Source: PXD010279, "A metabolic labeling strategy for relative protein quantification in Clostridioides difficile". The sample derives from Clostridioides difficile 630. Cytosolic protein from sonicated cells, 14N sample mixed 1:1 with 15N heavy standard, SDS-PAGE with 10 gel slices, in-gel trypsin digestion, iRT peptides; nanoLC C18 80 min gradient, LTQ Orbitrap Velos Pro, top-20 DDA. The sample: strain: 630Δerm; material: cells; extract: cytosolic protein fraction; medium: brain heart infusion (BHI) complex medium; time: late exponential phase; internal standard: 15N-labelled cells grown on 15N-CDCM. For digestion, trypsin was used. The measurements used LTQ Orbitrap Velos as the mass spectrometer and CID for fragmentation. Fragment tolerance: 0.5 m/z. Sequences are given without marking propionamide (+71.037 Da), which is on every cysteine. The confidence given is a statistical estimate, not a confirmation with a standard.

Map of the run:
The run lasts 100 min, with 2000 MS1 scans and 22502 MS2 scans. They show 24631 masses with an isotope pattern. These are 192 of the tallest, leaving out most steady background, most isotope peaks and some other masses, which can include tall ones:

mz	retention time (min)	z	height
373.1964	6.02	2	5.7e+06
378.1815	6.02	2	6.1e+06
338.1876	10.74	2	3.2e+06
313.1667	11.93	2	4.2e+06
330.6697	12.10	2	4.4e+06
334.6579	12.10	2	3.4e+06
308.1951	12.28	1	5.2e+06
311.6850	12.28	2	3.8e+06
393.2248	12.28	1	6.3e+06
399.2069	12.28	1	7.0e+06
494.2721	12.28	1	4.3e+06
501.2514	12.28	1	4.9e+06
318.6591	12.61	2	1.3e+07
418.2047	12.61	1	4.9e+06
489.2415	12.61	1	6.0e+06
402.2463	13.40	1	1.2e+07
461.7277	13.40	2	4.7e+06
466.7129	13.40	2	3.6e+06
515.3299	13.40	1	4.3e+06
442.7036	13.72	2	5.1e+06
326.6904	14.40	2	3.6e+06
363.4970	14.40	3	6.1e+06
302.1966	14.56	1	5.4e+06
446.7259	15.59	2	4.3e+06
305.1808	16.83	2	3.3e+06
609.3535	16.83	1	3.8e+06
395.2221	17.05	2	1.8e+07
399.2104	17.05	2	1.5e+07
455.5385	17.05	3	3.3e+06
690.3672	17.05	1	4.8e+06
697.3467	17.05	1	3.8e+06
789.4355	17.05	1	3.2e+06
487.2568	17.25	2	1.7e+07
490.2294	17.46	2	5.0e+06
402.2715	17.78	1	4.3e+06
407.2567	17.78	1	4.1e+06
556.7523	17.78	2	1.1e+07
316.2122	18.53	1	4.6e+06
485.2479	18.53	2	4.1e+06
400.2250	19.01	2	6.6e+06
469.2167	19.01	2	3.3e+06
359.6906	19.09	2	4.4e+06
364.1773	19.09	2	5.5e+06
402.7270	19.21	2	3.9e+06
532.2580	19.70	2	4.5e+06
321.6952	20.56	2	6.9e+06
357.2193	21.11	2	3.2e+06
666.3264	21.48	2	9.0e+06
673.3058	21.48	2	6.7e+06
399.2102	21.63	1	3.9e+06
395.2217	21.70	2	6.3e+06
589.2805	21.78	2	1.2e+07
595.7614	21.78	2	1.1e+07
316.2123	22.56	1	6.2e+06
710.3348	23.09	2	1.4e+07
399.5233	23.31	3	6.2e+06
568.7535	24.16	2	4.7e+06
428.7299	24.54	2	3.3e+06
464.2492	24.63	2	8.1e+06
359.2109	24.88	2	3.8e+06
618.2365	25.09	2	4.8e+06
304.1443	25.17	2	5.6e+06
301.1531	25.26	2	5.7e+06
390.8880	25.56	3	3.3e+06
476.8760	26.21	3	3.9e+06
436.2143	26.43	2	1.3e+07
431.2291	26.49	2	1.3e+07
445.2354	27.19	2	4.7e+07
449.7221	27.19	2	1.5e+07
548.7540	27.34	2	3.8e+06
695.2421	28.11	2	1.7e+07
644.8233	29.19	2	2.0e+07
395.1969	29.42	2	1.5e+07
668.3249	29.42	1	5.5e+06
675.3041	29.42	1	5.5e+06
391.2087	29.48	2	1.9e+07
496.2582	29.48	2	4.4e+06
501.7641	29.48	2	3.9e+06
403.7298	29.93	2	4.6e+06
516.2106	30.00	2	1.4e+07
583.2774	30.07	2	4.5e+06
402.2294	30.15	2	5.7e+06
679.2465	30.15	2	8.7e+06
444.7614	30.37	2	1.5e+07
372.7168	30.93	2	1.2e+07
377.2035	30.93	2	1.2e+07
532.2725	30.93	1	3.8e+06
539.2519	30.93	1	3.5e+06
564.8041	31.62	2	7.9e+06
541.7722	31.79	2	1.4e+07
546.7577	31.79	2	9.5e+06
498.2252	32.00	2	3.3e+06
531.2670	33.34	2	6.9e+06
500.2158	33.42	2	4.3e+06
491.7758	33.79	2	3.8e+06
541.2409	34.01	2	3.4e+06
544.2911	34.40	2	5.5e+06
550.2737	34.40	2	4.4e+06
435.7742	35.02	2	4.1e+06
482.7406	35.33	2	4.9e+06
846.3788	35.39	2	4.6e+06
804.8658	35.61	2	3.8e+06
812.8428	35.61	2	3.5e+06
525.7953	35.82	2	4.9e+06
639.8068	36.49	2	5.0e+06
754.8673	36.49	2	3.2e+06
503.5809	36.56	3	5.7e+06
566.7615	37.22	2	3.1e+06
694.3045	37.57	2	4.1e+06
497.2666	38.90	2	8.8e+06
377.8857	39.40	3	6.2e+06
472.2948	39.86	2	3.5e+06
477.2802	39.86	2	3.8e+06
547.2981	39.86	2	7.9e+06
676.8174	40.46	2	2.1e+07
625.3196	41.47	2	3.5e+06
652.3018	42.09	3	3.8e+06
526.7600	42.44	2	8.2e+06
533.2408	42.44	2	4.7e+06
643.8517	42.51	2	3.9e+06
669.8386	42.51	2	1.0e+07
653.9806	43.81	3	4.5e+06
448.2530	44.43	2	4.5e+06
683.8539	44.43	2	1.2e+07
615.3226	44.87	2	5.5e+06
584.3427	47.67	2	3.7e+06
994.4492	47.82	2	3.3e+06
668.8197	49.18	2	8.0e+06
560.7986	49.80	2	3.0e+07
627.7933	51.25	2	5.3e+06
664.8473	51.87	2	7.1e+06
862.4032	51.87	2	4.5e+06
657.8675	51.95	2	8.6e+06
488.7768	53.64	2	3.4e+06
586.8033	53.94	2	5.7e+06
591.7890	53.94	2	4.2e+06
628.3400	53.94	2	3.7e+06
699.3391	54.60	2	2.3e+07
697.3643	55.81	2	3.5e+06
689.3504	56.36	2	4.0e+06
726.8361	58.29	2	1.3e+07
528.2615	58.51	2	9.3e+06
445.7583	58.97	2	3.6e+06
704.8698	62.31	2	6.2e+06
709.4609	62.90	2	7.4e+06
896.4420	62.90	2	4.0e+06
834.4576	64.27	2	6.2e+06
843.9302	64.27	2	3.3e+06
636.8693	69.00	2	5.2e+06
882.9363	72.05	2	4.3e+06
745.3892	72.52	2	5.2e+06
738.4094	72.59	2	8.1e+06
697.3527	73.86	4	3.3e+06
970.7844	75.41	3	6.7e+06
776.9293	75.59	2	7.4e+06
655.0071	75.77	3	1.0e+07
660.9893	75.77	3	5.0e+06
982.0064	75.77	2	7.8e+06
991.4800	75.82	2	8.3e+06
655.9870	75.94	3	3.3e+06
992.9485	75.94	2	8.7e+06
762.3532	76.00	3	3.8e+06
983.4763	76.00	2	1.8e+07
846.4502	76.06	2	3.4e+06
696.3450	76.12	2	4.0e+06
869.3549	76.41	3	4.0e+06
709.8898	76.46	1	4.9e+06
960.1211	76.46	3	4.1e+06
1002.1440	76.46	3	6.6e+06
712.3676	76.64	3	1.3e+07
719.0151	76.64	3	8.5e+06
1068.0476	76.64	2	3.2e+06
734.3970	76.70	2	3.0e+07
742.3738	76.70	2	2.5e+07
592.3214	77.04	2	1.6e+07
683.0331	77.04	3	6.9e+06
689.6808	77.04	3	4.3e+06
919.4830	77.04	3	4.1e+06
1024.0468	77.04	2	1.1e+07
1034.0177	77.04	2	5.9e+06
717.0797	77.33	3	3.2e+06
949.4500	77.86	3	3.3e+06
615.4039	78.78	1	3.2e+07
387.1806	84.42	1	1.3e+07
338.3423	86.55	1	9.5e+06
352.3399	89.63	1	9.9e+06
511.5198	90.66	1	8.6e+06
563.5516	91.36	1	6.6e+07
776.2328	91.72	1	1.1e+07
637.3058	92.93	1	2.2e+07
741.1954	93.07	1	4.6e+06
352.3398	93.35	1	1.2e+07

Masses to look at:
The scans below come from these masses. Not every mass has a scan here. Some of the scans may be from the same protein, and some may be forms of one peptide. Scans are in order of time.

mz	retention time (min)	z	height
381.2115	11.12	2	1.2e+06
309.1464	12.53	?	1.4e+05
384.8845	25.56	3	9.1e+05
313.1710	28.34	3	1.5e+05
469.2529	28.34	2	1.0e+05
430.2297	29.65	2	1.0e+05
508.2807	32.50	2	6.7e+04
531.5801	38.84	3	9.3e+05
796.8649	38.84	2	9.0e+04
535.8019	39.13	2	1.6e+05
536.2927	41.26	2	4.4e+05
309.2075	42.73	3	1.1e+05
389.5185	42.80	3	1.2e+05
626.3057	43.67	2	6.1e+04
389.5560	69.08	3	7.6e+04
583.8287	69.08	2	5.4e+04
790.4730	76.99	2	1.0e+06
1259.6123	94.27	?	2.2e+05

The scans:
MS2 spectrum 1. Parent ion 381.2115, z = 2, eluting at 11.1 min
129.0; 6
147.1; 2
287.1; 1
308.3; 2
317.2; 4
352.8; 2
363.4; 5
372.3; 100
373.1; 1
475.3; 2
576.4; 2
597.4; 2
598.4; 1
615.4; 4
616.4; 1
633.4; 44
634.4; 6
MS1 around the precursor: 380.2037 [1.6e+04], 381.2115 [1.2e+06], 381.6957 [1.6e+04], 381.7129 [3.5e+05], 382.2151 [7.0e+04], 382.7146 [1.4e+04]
What each peak is: 475.3 is y4, 633.4 is y6 +GT, 317.2 is y6²⁺, 287.1 is b4, 372.3 is prec-H2O²⁺, 634.4 is y6 13C
Sequences that fit:
1. GAGTNTIK | firm
Protein: UDP-N-acetylglucosamine 1-carboxyvinyltransferase (murA, Q18CL1)

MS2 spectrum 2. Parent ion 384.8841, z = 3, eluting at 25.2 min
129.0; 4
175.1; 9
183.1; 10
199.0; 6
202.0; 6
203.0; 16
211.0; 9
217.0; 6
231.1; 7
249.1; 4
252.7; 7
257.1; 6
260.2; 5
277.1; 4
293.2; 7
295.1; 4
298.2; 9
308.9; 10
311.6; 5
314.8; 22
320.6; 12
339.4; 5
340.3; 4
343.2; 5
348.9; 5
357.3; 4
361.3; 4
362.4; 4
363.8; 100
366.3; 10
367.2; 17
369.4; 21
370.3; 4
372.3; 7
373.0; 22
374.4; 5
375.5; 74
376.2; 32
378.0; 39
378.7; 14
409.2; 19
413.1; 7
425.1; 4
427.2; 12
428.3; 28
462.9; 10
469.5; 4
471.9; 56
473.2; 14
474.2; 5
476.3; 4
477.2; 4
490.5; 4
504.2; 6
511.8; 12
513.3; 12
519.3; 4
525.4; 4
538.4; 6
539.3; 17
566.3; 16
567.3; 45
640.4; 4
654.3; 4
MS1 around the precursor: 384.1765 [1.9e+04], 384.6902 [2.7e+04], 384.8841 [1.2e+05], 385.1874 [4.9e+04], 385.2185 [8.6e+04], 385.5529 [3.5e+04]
What each peak is: no ion series assigned
Sequences that fit: no reliable match

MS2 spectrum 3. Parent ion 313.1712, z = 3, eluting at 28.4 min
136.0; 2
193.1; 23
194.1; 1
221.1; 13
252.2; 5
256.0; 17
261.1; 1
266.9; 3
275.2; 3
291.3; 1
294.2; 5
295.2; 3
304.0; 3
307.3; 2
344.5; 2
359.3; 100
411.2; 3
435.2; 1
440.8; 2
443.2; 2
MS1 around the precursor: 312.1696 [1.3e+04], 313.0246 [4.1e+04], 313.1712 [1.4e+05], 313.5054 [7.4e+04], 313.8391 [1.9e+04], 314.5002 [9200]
What each peak is: 275.2 is y2 +KK, 252.2 is y4²⁺ +ID, 359.3 is y6²⁺ +VD, 440.8 is y7²⁺ +Y, 221.1 is b2 +GY, 435.2 is b4 +VD, 193.1 is a2, 307.3 is prec-H2O³⁺
Sequences that fit:
1. GYVDIDKK | firm
Protein: UDP-N-acetylglucosamine 1-carboxyvinyltransferase (murA, Q18CL1)

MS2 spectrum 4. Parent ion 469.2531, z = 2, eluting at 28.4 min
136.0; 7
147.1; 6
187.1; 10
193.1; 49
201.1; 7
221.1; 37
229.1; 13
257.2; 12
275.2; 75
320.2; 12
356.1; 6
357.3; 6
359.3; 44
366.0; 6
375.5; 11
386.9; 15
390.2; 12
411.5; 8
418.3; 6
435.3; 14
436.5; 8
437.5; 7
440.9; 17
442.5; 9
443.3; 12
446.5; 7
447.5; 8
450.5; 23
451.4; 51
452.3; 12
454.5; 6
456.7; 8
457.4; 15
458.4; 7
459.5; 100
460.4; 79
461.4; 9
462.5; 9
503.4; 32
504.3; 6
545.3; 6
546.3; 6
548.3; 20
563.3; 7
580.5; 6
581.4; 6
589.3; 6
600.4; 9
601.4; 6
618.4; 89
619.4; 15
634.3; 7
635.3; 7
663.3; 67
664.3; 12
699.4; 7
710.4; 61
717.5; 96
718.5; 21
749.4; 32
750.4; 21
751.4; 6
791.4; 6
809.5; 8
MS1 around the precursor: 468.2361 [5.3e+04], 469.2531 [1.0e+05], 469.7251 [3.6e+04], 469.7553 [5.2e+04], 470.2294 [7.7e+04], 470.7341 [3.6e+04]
Same neutral mass as scan 3, at another charge and at about the same time. The peaks in common include scan 3's b2, b4, y2, y6²⁺ and y7²⁺.
What each peak is: 147.1 is y1 +K, 275.2 is y2 +K, 390.2 is y3 +D, 503.4 is y4 +I, 618.4 is y5 +D, 717.5 is y6 +V, 359.3 is y6²⁺, 440.9 is y7²⁺ +Y, 221.1 is b2 +GY, 320.2 is b3 +V, 435.3 is b4 +D, 548.3 is b5 +I, 663.3 is b6 +D, 791.4 is b7 +K, 257.2 is y2-H2O, 600.4 is y5-H2O, 699.4 is y6-H2O, 193.1 is a2, 635.3 is a6, 136.0 is imm Y, 504.3 is y4 13C, 619.4 is y5 13C, 664.3 is b6 13C, 718.5 is y6 13C
Sequences that fit:
1. GYVDIDKK | firm
Protein: UDP-N-acetylglucosamine 1-carboxyvinyltransferase (murA, Q18CL1)

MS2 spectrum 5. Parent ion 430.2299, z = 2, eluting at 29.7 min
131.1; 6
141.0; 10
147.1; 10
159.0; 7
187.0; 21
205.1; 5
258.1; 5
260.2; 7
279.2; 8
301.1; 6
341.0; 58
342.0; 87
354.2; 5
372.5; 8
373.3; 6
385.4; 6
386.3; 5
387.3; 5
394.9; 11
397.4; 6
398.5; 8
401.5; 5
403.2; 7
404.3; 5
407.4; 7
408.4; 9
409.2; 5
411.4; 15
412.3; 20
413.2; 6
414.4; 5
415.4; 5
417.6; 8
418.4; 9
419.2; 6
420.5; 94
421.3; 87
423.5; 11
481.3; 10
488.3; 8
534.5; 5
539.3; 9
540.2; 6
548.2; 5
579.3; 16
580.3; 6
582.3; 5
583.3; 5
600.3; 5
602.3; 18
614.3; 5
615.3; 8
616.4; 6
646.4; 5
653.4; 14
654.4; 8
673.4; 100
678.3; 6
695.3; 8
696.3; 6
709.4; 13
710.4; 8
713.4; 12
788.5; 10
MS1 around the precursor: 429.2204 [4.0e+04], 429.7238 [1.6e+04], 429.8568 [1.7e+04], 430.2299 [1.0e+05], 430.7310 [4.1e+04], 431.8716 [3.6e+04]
What each peak is: 147.1 is y1 +K, 260.2 is y2 +I, 373.3 is y3 +I, 488.3 is y4 +D, 602.3 is y5 +N, 673.4 is y6 +A, 788.5 is y7 +D, 394.9 is y7²⁺, 187.0 is b2 +AD, 258.1 is b3 +A, 600.3 is b6 +NDI, 713.4 is b7 +I, 582.3 is b6-H2O, 695.3 is b7-H2O, 159.0 is a2
Sequences that fit:
1. ADANDIIK | firm
Protein: Cell surface protein cwp66 (cwp66, Q183M7)

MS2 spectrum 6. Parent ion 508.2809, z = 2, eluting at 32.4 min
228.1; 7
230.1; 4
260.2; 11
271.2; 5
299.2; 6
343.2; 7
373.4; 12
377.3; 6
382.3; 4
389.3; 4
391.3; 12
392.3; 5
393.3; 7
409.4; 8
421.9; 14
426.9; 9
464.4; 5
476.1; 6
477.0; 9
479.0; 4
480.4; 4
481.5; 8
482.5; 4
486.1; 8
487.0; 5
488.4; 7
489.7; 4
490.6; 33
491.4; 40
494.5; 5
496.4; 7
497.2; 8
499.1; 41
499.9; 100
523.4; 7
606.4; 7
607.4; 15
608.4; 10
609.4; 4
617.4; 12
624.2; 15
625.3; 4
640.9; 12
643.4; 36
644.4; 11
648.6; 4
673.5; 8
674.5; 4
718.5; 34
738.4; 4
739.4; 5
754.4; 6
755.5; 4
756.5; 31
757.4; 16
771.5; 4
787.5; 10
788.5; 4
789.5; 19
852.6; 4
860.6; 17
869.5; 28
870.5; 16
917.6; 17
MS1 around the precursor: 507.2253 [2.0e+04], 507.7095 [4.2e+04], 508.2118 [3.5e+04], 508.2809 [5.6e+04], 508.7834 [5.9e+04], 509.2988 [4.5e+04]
Relative to scan 5, the neutral mass is about 156.10 Da heavier. The peaks in common include that scan's y2, y3, y4 and y6. Shifted by that mass: that scan's b2 to 343.2 (b3 here), b6 to 756.5 (b7 here), b7 to 869.5 (b8 here).
What each peak is: 260.2 is y2 +IK, 373.4 is y3 +I, 488.4 is y4 +D, 673.5 is y6 +AN, 343.2 is b3 +RAD, 643.4 is b6 +AND, 756.5 is b7 +I, 869.5 is b8 +I, 771.5 is y7-NH3, 738.4 is b7-H2O, 739.4 is b7-NH3, 499.1 is prec-H2O²⁺, 644.4 is b6 13C, 674.5 is y6 13C, 757.4 is b7 13C, 870.5 is b8 13C
Sequences that fit:
1. RADANDIIK | good
Protein: Cell surface protein cwp66 (cwp66, Q183M7)

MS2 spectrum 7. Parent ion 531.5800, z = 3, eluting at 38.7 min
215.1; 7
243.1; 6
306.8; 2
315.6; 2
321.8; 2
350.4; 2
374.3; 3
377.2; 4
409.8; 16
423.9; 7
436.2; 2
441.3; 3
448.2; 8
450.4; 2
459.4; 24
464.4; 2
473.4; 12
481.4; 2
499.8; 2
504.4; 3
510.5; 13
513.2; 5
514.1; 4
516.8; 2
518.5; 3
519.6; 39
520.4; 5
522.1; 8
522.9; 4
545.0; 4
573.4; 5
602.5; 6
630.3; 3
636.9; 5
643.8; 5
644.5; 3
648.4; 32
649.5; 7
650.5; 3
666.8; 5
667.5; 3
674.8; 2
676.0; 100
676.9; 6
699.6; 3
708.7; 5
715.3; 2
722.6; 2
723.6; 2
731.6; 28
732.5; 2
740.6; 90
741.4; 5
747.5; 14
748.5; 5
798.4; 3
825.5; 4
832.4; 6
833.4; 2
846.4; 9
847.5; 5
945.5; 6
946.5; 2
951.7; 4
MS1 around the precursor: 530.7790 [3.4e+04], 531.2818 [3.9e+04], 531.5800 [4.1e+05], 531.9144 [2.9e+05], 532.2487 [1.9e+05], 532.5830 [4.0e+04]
What each peak is: 377.2 is y3 +TEK, 519.6 is y5 +AA, 648.4 is y6 +E, 747.5 is y7 +V, 374.3 is y7²⁺, 545.0 is y10²⁺ +HGF, 602.5 is y11²⁺ +D, 676.0 is y12²⁺ +M[Oxidation], 740.6 is y13²⁺ +E, 243.1 is b2 +IE, 846.4 is b7, 423.9 is b7²⁺, 945.5 is b8 +V, 473.4 is b8²⁺, 573.4 is b10²⁺ +EA, 731.6 is y13-H2O²⁺, 520.4 is y5 13C, 649.5 is y6 13C, 748.5 is y7 13C, 847.5 is b7 13C, 946.5 is b8 13C
Sequences that fit:
1. IEM[Oxidation]DHGFVEAATEK | firm
Protein: UDP-N-acetylglucosamine 1-carboxyvinyltransferase (murA, Q18CL1)

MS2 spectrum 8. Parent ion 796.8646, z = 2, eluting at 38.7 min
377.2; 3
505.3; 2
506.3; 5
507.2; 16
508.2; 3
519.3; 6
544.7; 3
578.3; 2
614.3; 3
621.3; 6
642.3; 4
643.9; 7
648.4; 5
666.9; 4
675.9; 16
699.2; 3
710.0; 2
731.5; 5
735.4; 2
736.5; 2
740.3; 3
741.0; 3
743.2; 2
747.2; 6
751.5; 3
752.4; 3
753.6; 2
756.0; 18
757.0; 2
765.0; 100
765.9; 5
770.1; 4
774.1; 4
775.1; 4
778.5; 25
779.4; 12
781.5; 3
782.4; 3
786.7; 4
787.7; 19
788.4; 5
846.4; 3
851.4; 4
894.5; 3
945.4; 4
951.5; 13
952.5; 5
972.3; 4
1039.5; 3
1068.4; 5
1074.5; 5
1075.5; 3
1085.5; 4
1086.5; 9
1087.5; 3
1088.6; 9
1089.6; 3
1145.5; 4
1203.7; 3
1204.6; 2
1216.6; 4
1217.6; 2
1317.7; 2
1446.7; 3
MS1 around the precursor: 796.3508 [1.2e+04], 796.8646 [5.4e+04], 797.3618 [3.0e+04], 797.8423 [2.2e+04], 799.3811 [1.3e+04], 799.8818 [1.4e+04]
Same neutral mass as scan 7, in a different charge state and at about the same time. Shared peaks include scan 7's b7, b8, y3, y5, y6, y12²⁺ and y13²⁺.
What each peak is: 377.2 is y3 +TEK, 519.3 is y5 +AA, 648.4 is y6 +E, 894.5 is y8 +FV, 951.5 is y9 +G, 1088.6 is y10 +H, 1203.7 is y11 +D, 675.9 is y12²⁺ +M[Oxidation], 740.3 is y13²⁺ +E, 505.3 is b4, 642.3 is b5 +H, 699.2 is b6 +G, 846.4 is b7 +F, 945.4 is b8 +V, 1074.5 is b9 +E, 1145.5 is b10 +A, 1216.6 is b11 +A, 1317.7 is b12 +T, 1446.7 is b13 +E, 614.3 is a5, 787.7 is prec-H2O²⁺, 952.5 is y9 13C, 1075.5 is b9 13C, 1089.6 is y10 13C, 1204.6 is y11 13C, 1217.6 is b11 13C
Sequences that fit:
1. IEM[Oxidation]DHGFVEAATEK | firm
Protein: UDP-N-acetylglucosamine 1-carboxyvinyltransferase (murA, Q18CL1)

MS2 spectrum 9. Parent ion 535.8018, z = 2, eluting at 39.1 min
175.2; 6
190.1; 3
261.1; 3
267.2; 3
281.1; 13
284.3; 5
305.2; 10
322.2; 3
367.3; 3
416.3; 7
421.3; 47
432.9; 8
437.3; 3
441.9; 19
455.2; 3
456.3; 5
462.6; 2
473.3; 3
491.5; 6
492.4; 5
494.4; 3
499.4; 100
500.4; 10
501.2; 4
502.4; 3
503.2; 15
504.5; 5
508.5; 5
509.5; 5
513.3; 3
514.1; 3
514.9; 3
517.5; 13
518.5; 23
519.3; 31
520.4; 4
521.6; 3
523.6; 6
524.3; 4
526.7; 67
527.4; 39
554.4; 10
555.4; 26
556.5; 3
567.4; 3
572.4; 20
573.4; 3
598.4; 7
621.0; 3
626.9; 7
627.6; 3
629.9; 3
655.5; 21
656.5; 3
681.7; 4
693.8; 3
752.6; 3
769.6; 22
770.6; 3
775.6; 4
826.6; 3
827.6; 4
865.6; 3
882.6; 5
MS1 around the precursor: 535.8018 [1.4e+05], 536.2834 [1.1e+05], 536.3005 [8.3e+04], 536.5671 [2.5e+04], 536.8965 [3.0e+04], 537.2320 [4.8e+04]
What each peak is: 175.2 is y1 +R, 499.4 is y4 +PNL, 598.4 is y5 +V, 655.5 is y6 +G, 769.6 is y7 +N, 882.6 is y8 +L, 441.9 is y8²⁺, 416.3 is b4, 473.3 is b5 +G, 572.4 is b6 +V, 865.6 is y8-NH3, 284.3 is b3-H2O, 455.2 is b5-H2O, 456.3 is b5-NH3, 554.4 is b6-H2O, 555.4 is b6-NH3, 526.7 is prec-H2O²⁺, 500.4 is y4 13C, 556.5 is b6-NH3 13C, 573.4 is b6 13C, 656.5 is y6 13C, 770.6 is y7 13C
Sequences that fit:
1. STLNGVPNLR | firm
Protein: UDP-N-acetylglucosamine 1-carboxyvinyltransferase (murA, Q18CL1)

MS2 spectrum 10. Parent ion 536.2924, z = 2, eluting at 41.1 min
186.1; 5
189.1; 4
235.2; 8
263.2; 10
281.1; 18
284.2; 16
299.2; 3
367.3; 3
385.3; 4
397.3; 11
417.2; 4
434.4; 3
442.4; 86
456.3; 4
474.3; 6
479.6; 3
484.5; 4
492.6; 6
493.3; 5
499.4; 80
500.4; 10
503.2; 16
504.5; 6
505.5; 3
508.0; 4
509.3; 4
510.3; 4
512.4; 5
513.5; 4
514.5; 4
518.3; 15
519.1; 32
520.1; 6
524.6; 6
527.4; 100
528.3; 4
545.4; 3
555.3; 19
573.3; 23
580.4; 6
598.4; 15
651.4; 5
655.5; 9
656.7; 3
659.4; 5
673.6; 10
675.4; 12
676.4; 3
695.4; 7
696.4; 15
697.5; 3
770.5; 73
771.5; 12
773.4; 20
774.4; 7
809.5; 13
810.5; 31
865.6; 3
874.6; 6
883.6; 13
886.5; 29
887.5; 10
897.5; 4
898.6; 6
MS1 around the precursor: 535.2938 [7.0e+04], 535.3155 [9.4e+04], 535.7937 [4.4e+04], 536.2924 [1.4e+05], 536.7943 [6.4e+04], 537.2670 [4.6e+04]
Compared with scan 9, the neutral mass is about 0.98 Da heavier. Recurring here: scan 9's y4, y5, y6 and y8²⁺.
What each peak is: 499.4 is y4, 598.4 is y5 +V, 655.5 is y6 +G, 770.5 is y7 +N[Deamidated], 883.6 is y8 +L, 442.4 is y8²⁺, 189.1 is b2 +ST, 417.2 is b4 +LN[Deamidated], 474.3 is b5 +G, 573.3 is b6 +V, 897.5 is b9 +PNL, 385.3 is y3-NH3, 865.6 is y8-H2O, 284.2 is b3-H2O, 456.3 is b5-H2O, 555.3 is b6-H2O, 545.4 is a6, 527.4 is prec-H2O²⁺, 500.4 is y4 13C, 656.7 is y6 13C, 771.5 is y7 13C
Sequences that fit:
1. STLN[Deamidated]GVPNLR | firm
Protein: UDP-N-acetylglucosamine 1-carboxyvinyltransferase (murA, Q18CL1)

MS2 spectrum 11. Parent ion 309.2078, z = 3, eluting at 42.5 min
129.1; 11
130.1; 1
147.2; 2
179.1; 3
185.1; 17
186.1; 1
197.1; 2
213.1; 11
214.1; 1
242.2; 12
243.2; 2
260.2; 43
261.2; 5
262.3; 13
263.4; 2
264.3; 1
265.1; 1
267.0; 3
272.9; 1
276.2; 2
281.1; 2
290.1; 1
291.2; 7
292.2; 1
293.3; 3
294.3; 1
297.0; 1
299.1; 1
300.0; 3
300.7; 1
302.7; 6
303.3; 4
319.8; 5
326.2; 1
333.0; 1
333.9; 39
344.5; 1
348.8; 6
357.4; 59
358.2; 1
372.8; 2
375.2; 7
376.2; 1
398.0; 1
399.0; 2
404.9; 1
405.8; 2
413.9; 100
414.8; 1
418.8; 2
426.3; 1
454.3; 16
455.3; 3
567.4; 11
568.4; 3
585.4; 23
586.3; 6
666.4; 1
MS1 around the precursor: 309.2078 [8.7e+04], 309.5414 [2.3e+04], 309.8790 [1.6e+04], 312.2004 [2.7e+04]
What each peak is: 260.2 is y2 +IK, 375.2 is y3 +D, 585.4 is y5 +PI, 293.3 is y5²⁺, 357.4 is y6²⁺ +K, 413.9 is y7²⁺ +L, 213.1 is b2 +VL, 333.9 is b6²⁺, 129.1 is y1-H2O, 242.2 is y2-H2O, 567.4 is y5-H2O, 185.1 is a2, 303.3 is prec-H2O³⁺, 376.2 is y3 13C, 586.3 is y5 13C
Sequences that fit:
1. VLKPIDIK | firm
Protein: UDP-N-acetylglucosamine 1-carboxyvinyltransferase (murA, Q18CL1)

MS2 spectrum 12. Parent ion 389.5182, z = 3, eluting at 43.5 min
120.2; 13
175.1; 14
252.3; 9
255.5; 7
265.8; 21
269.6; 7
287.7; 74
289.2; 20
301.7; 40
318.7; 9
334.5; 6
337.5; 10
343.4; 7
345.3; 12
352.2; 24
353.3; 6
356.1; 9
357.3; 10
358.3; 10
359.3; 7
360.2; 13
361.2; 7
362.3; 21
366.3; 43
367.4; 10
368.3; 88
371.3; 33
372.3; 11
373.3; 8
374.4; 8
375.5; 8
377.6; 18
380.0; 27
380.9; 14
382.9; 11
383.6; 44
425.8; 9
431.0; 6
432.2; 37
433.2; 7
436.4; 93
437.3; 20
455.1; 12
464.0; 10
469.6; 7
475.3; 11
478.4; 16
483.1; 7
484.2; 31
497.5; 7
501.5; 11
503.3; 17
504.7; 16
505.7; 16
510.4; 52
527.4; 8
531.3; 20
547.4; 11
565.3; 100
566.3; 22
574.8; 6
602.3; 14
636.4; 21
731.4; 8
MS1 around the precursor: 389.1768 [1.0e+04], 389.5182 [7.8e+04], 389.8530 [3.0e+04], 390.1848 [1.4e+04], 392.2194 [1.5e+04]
What each peak is: 175.1 is y1 +R, 289.2 is y2 +N, 436.4 is y3 +F, 565.3 is y4 +E, 636.4 is y5 +A, 318.7 is y5²⁺, 368.3 is y6²⁺ +V, 510.4 is y8²⁺ +M[Oxidation]H, 432.2 is b3 +FM[Oxidation]H, 531.3 is b4 +V, 602.3 is b5 +A, 301.7 is b5²⁺, 731.4 is b6 +E, 366.3 is b6²⁺, 357.3 is b6-H2O²⁺, 383.6 is prec-H2O³⁺, 120.2 is imm F, 433.2 is b3 13C, 437.3 is y3 13C, 566.3 is y4 13C
Sequences that fit:
1. FM[Oxidation]HVAEFNR | firm
Protein: UDP-N-acetylglucosamine 1-carboxyvinyltransferase (murA, Q18CL1)

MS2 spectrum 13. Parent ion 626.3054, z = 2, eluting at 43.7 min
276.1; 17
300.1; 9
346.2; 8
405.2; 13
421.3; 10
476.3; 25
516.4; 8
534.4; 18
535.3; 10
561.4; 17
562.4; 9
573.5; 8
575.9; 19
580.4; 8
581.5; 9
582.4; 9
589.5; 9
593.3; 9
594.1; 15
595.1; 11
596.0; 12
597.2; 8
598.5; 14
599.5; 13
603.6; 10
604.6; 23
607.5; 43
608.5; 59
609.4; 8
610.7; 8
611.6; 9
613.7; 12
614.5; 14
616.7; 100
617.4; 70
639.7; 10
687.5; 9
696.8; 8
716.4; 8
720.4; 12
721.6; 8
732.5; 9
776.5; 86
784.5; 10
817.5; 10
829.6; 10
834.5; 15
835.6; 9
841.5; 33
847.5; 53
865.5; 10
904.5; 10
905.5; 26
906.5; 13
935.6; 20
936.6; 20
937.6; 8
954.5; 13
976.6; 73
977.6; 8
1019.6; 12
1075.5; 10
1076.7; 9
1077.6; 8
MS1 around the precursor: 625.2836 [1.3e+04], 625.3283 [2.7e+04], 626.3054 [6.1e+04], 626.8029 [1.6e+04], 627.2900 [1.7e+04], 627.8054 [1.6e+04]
What each peak is: 516.4 is y4, 776.5 is y6 +PY, 847.5 is y7 +A, 976.6 is y8 +E, 575.9 is y9²⁺ +C, 276.1 is b2 +TC, 405.2 is b3 +E, 476.3 is b4 +A, 573.5 is b5 +P, 865.5 is b7 +YE, 617.4 is prec-H2O²⁺, 977.6 is y8 13C
Sequences that fit:
1. TCEAPYELVR | firm
Protein: UDP-N-acetylglucosamine 1-carboxyvinyltransferase (murA, Q18CL1)

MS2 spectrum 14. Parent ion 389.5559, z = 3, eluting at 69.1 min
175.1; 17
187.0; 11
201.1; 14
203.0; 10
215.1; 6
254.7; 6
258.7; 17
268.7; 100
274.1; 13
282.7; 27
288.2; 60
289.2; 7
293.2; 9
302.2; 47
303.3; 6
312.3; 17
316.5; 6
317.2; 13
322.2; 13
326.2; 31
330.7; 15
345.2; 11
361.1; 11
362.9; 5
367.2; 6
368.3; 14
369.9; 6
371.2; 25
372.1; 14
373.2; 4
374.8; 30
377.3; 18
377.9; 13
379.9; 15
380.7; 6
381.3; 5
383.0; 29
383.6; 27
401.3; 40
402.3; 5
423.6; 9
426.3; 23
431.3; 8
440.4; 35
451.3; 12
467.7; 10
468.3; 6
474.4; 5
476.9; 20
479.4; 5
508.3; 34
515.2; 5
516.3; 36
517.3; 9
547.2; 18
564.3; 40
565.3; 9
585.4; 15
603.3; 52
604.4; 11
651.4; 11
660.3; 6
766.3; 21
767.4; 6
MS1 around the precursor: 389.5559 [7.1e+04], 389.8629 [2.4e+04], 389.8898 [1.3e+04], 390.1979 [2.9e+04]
What each peak is: 175.1 is y1 +R, 288.2 is y2 +L, 401.3 is y3 +L, 201.1 is y3²⁺, 516.3 is y4 +D, 258.7 is y4²⁺, 603.3 is y5 +S, 302.2 is y5²⁺, 476.9 is y8²⁺ +HVI, 215.1 is b2 +DV, 451.3 is b4 +HV, 564.3 is b5 +I, 282.7 is b5²⁺, 651.4 is b6 +S, 326.2 is b6²⁺, 766.3 is b7 +D, 440.4 is b8²⁺ +L, 585.4 is y5-H2O, 317.2 is b6-H2O²⁺, 374.8 is b7-H2O²⁺, 431.3 is b8-H2O²⁺, 187.0 is a2, 402.3 is y3 13C, 517.3 is y4 13C, 565.3 is b5 13C, 604.4 is y5 13C, 767.4 is b7 13C
Sequences that fit:
1. DVHVISDLLR | firm
Protein: UDP-N-acetylglucosamine 1-carboxyvinyltransferase (murA, Q18CL1)

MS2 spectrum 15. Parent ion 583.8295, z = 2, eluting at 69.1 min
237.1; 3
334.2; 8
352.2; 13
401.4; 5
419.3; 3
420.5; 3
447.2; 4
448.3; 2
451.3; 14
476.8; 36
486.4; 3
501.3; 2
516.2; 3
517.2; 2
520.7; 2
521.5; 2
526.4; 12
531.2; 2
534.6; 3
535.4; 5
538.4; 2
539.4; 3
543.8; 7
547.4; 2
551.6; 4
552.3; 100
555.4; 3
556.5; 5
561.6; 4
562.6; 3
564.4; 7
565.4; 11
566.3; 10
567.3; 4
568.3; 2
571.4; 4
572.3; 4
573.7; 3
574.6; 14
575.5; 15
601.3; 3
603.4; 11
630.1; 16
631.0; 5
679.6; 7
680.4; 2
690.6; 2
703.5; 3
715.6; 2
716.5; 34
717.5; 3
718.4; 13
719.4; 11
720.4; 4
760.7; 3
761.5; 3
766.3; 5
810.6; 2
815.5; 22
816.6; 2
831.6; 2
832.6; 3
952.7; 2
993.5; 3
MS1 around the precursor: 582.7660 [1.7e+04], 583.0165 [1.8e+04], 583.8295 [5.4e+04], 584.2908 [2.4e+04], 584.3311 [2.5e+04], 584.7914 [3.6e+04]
Same neutral mass as scan 14, at another charge and at about the same time. Recurring here: scan 14's b4, b5, b7, y3, y5 and y8²⁺.
What each peak is: 401.4 is y3 +LLR, 603.4 is y5 +SD, 716.5 is y6 +I, 815.5 is y7 +V, 952.7 is y8 +H, 476.8 is y8²⁺, 526.4 is y9²⁺ +V, 352.2 is b3 +DVH, 451.3 is b4 +V, 564.4 is b5 +I, 766.3 is b7 +SD, 334.2 is b3-H2O, 717.5 is y6 13C, 816.6 is y7 13C
Sequences that fit:
1. DVHVISDLLR | firm
Protein: UDP-N-acetylglucosamine 1-carboxyvinyltransferase (murA, Q18CL1)

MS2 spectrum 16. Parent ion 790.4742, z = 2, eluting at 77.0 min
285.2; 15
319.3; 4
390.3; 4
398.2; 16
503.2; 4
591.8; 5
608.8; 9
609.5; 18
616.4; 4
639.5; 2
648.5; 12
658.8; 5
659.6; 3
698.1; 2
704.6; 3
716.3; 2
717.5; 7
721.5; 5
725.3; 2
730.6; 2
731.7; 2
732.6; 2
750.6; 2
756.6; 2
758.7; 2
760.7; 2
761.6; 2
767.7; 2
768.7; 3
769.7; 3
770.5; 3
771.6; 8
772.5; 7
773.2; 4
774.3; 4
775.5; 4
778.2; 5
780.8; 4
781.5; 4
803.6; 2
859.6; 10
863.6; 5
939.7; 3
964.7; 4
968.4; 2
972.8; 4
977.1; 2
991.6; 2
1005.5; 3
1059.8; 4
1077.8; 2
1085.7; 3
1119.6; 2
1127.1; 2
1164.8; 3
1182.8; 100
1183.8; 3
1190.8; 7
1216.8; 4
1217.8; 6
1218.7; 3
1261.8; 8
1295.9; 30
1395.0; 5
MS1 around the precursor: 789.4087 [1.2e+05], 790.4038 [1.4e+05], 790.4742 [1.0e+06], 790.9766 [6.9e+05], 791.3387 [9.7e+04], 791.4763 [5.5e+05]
What each peak is: 319.3 is y3 +N[Deamidated]GK, 390.3 is y4 +A, 616.4 is y6 +LL, 717.5 is y7 +T, 859.6 is y9 +AA, 972.8 is y10 +I, 1085.7 is y11 +I, 1182.8 is y12 +P, 1295.9 is y13 +L, 648.5 is y13²⁺, 1395.0 is y14 +V, 285.2 is b3 +NAV, 398.2 is b4 +L, 721.5 is b7 +PII, 863.6 is b9 +AA, 964.7 is b10 +T, 1077.8 is b11 +L, 1190.8 is b12 +L, 1261.8 is b13 +A, 770.5 is y8-H2O, 771.6 is y8-NH3, 1164.8 is y12-H2O, 704.6 is b7-NH3, 775.5 is b8-NH3, 1059.8 is b11-H2O, 1183.8 is y12 13C
Sequences that fit:
1. NAVLPIIAATLLAN[Deamidated]GK | good
Protein: UDP-N-acetylglucosamine 1-carboxyvinyltransferase (murA, Q18CL1)

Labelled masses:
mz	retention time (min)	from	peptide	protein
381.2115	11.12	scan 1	GAGTNTIK	murA
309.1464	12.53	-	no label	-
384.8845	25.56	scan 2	no label	-
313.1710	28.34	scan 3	GYVDIDKK	murA
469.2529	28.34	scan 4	GYVDIDKK	murA
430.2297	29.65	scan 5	ADANDIIK	cwp66
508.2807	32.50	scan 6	RADANDIIK	cwp66
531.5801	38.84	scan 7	IEM[Oxidation]DHGFVEAATEK	murA
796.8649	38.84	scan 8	IEM[Oxidation]DHGFVEAATEK	murA
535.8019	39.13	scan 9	STLNGVPNLR	murA
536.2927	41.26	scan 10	STLN[Deamidated]GVPNLR	murA
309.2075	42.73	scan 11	VLKPIDIK	murA
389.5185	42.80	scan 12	FM[Oxidation]HVAEFNR	murA
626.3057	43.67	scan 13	TCEAPYELVR	murA
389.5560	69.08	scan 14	DVHVISDLLR	murA
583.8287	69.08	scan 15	DVHVISDLLR	murA
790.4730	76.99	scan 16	NAVLPIIAATLLAN[Deamidated]GK	murA
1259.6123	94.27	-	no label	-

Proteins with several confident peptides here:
- Scans 1, 3, 4, 7, 8, 9, 10, 11, 12, 13, 14, 15 and 16: 9 peptides of UDP-N-acetylglucosamine 1-carboxyvinyltransferase (murA, Q18CL1). These scans cover residues 29-64, 86-95, 143-156, 213-220, 293-300, 337-345 and 403-410 of its 423 residues.
- Scans 5 and 6: 2 peptides of Cell surface protein cwp66 (cwp66, Q183M7). These scans cover residues 346-354 of its 610 residues.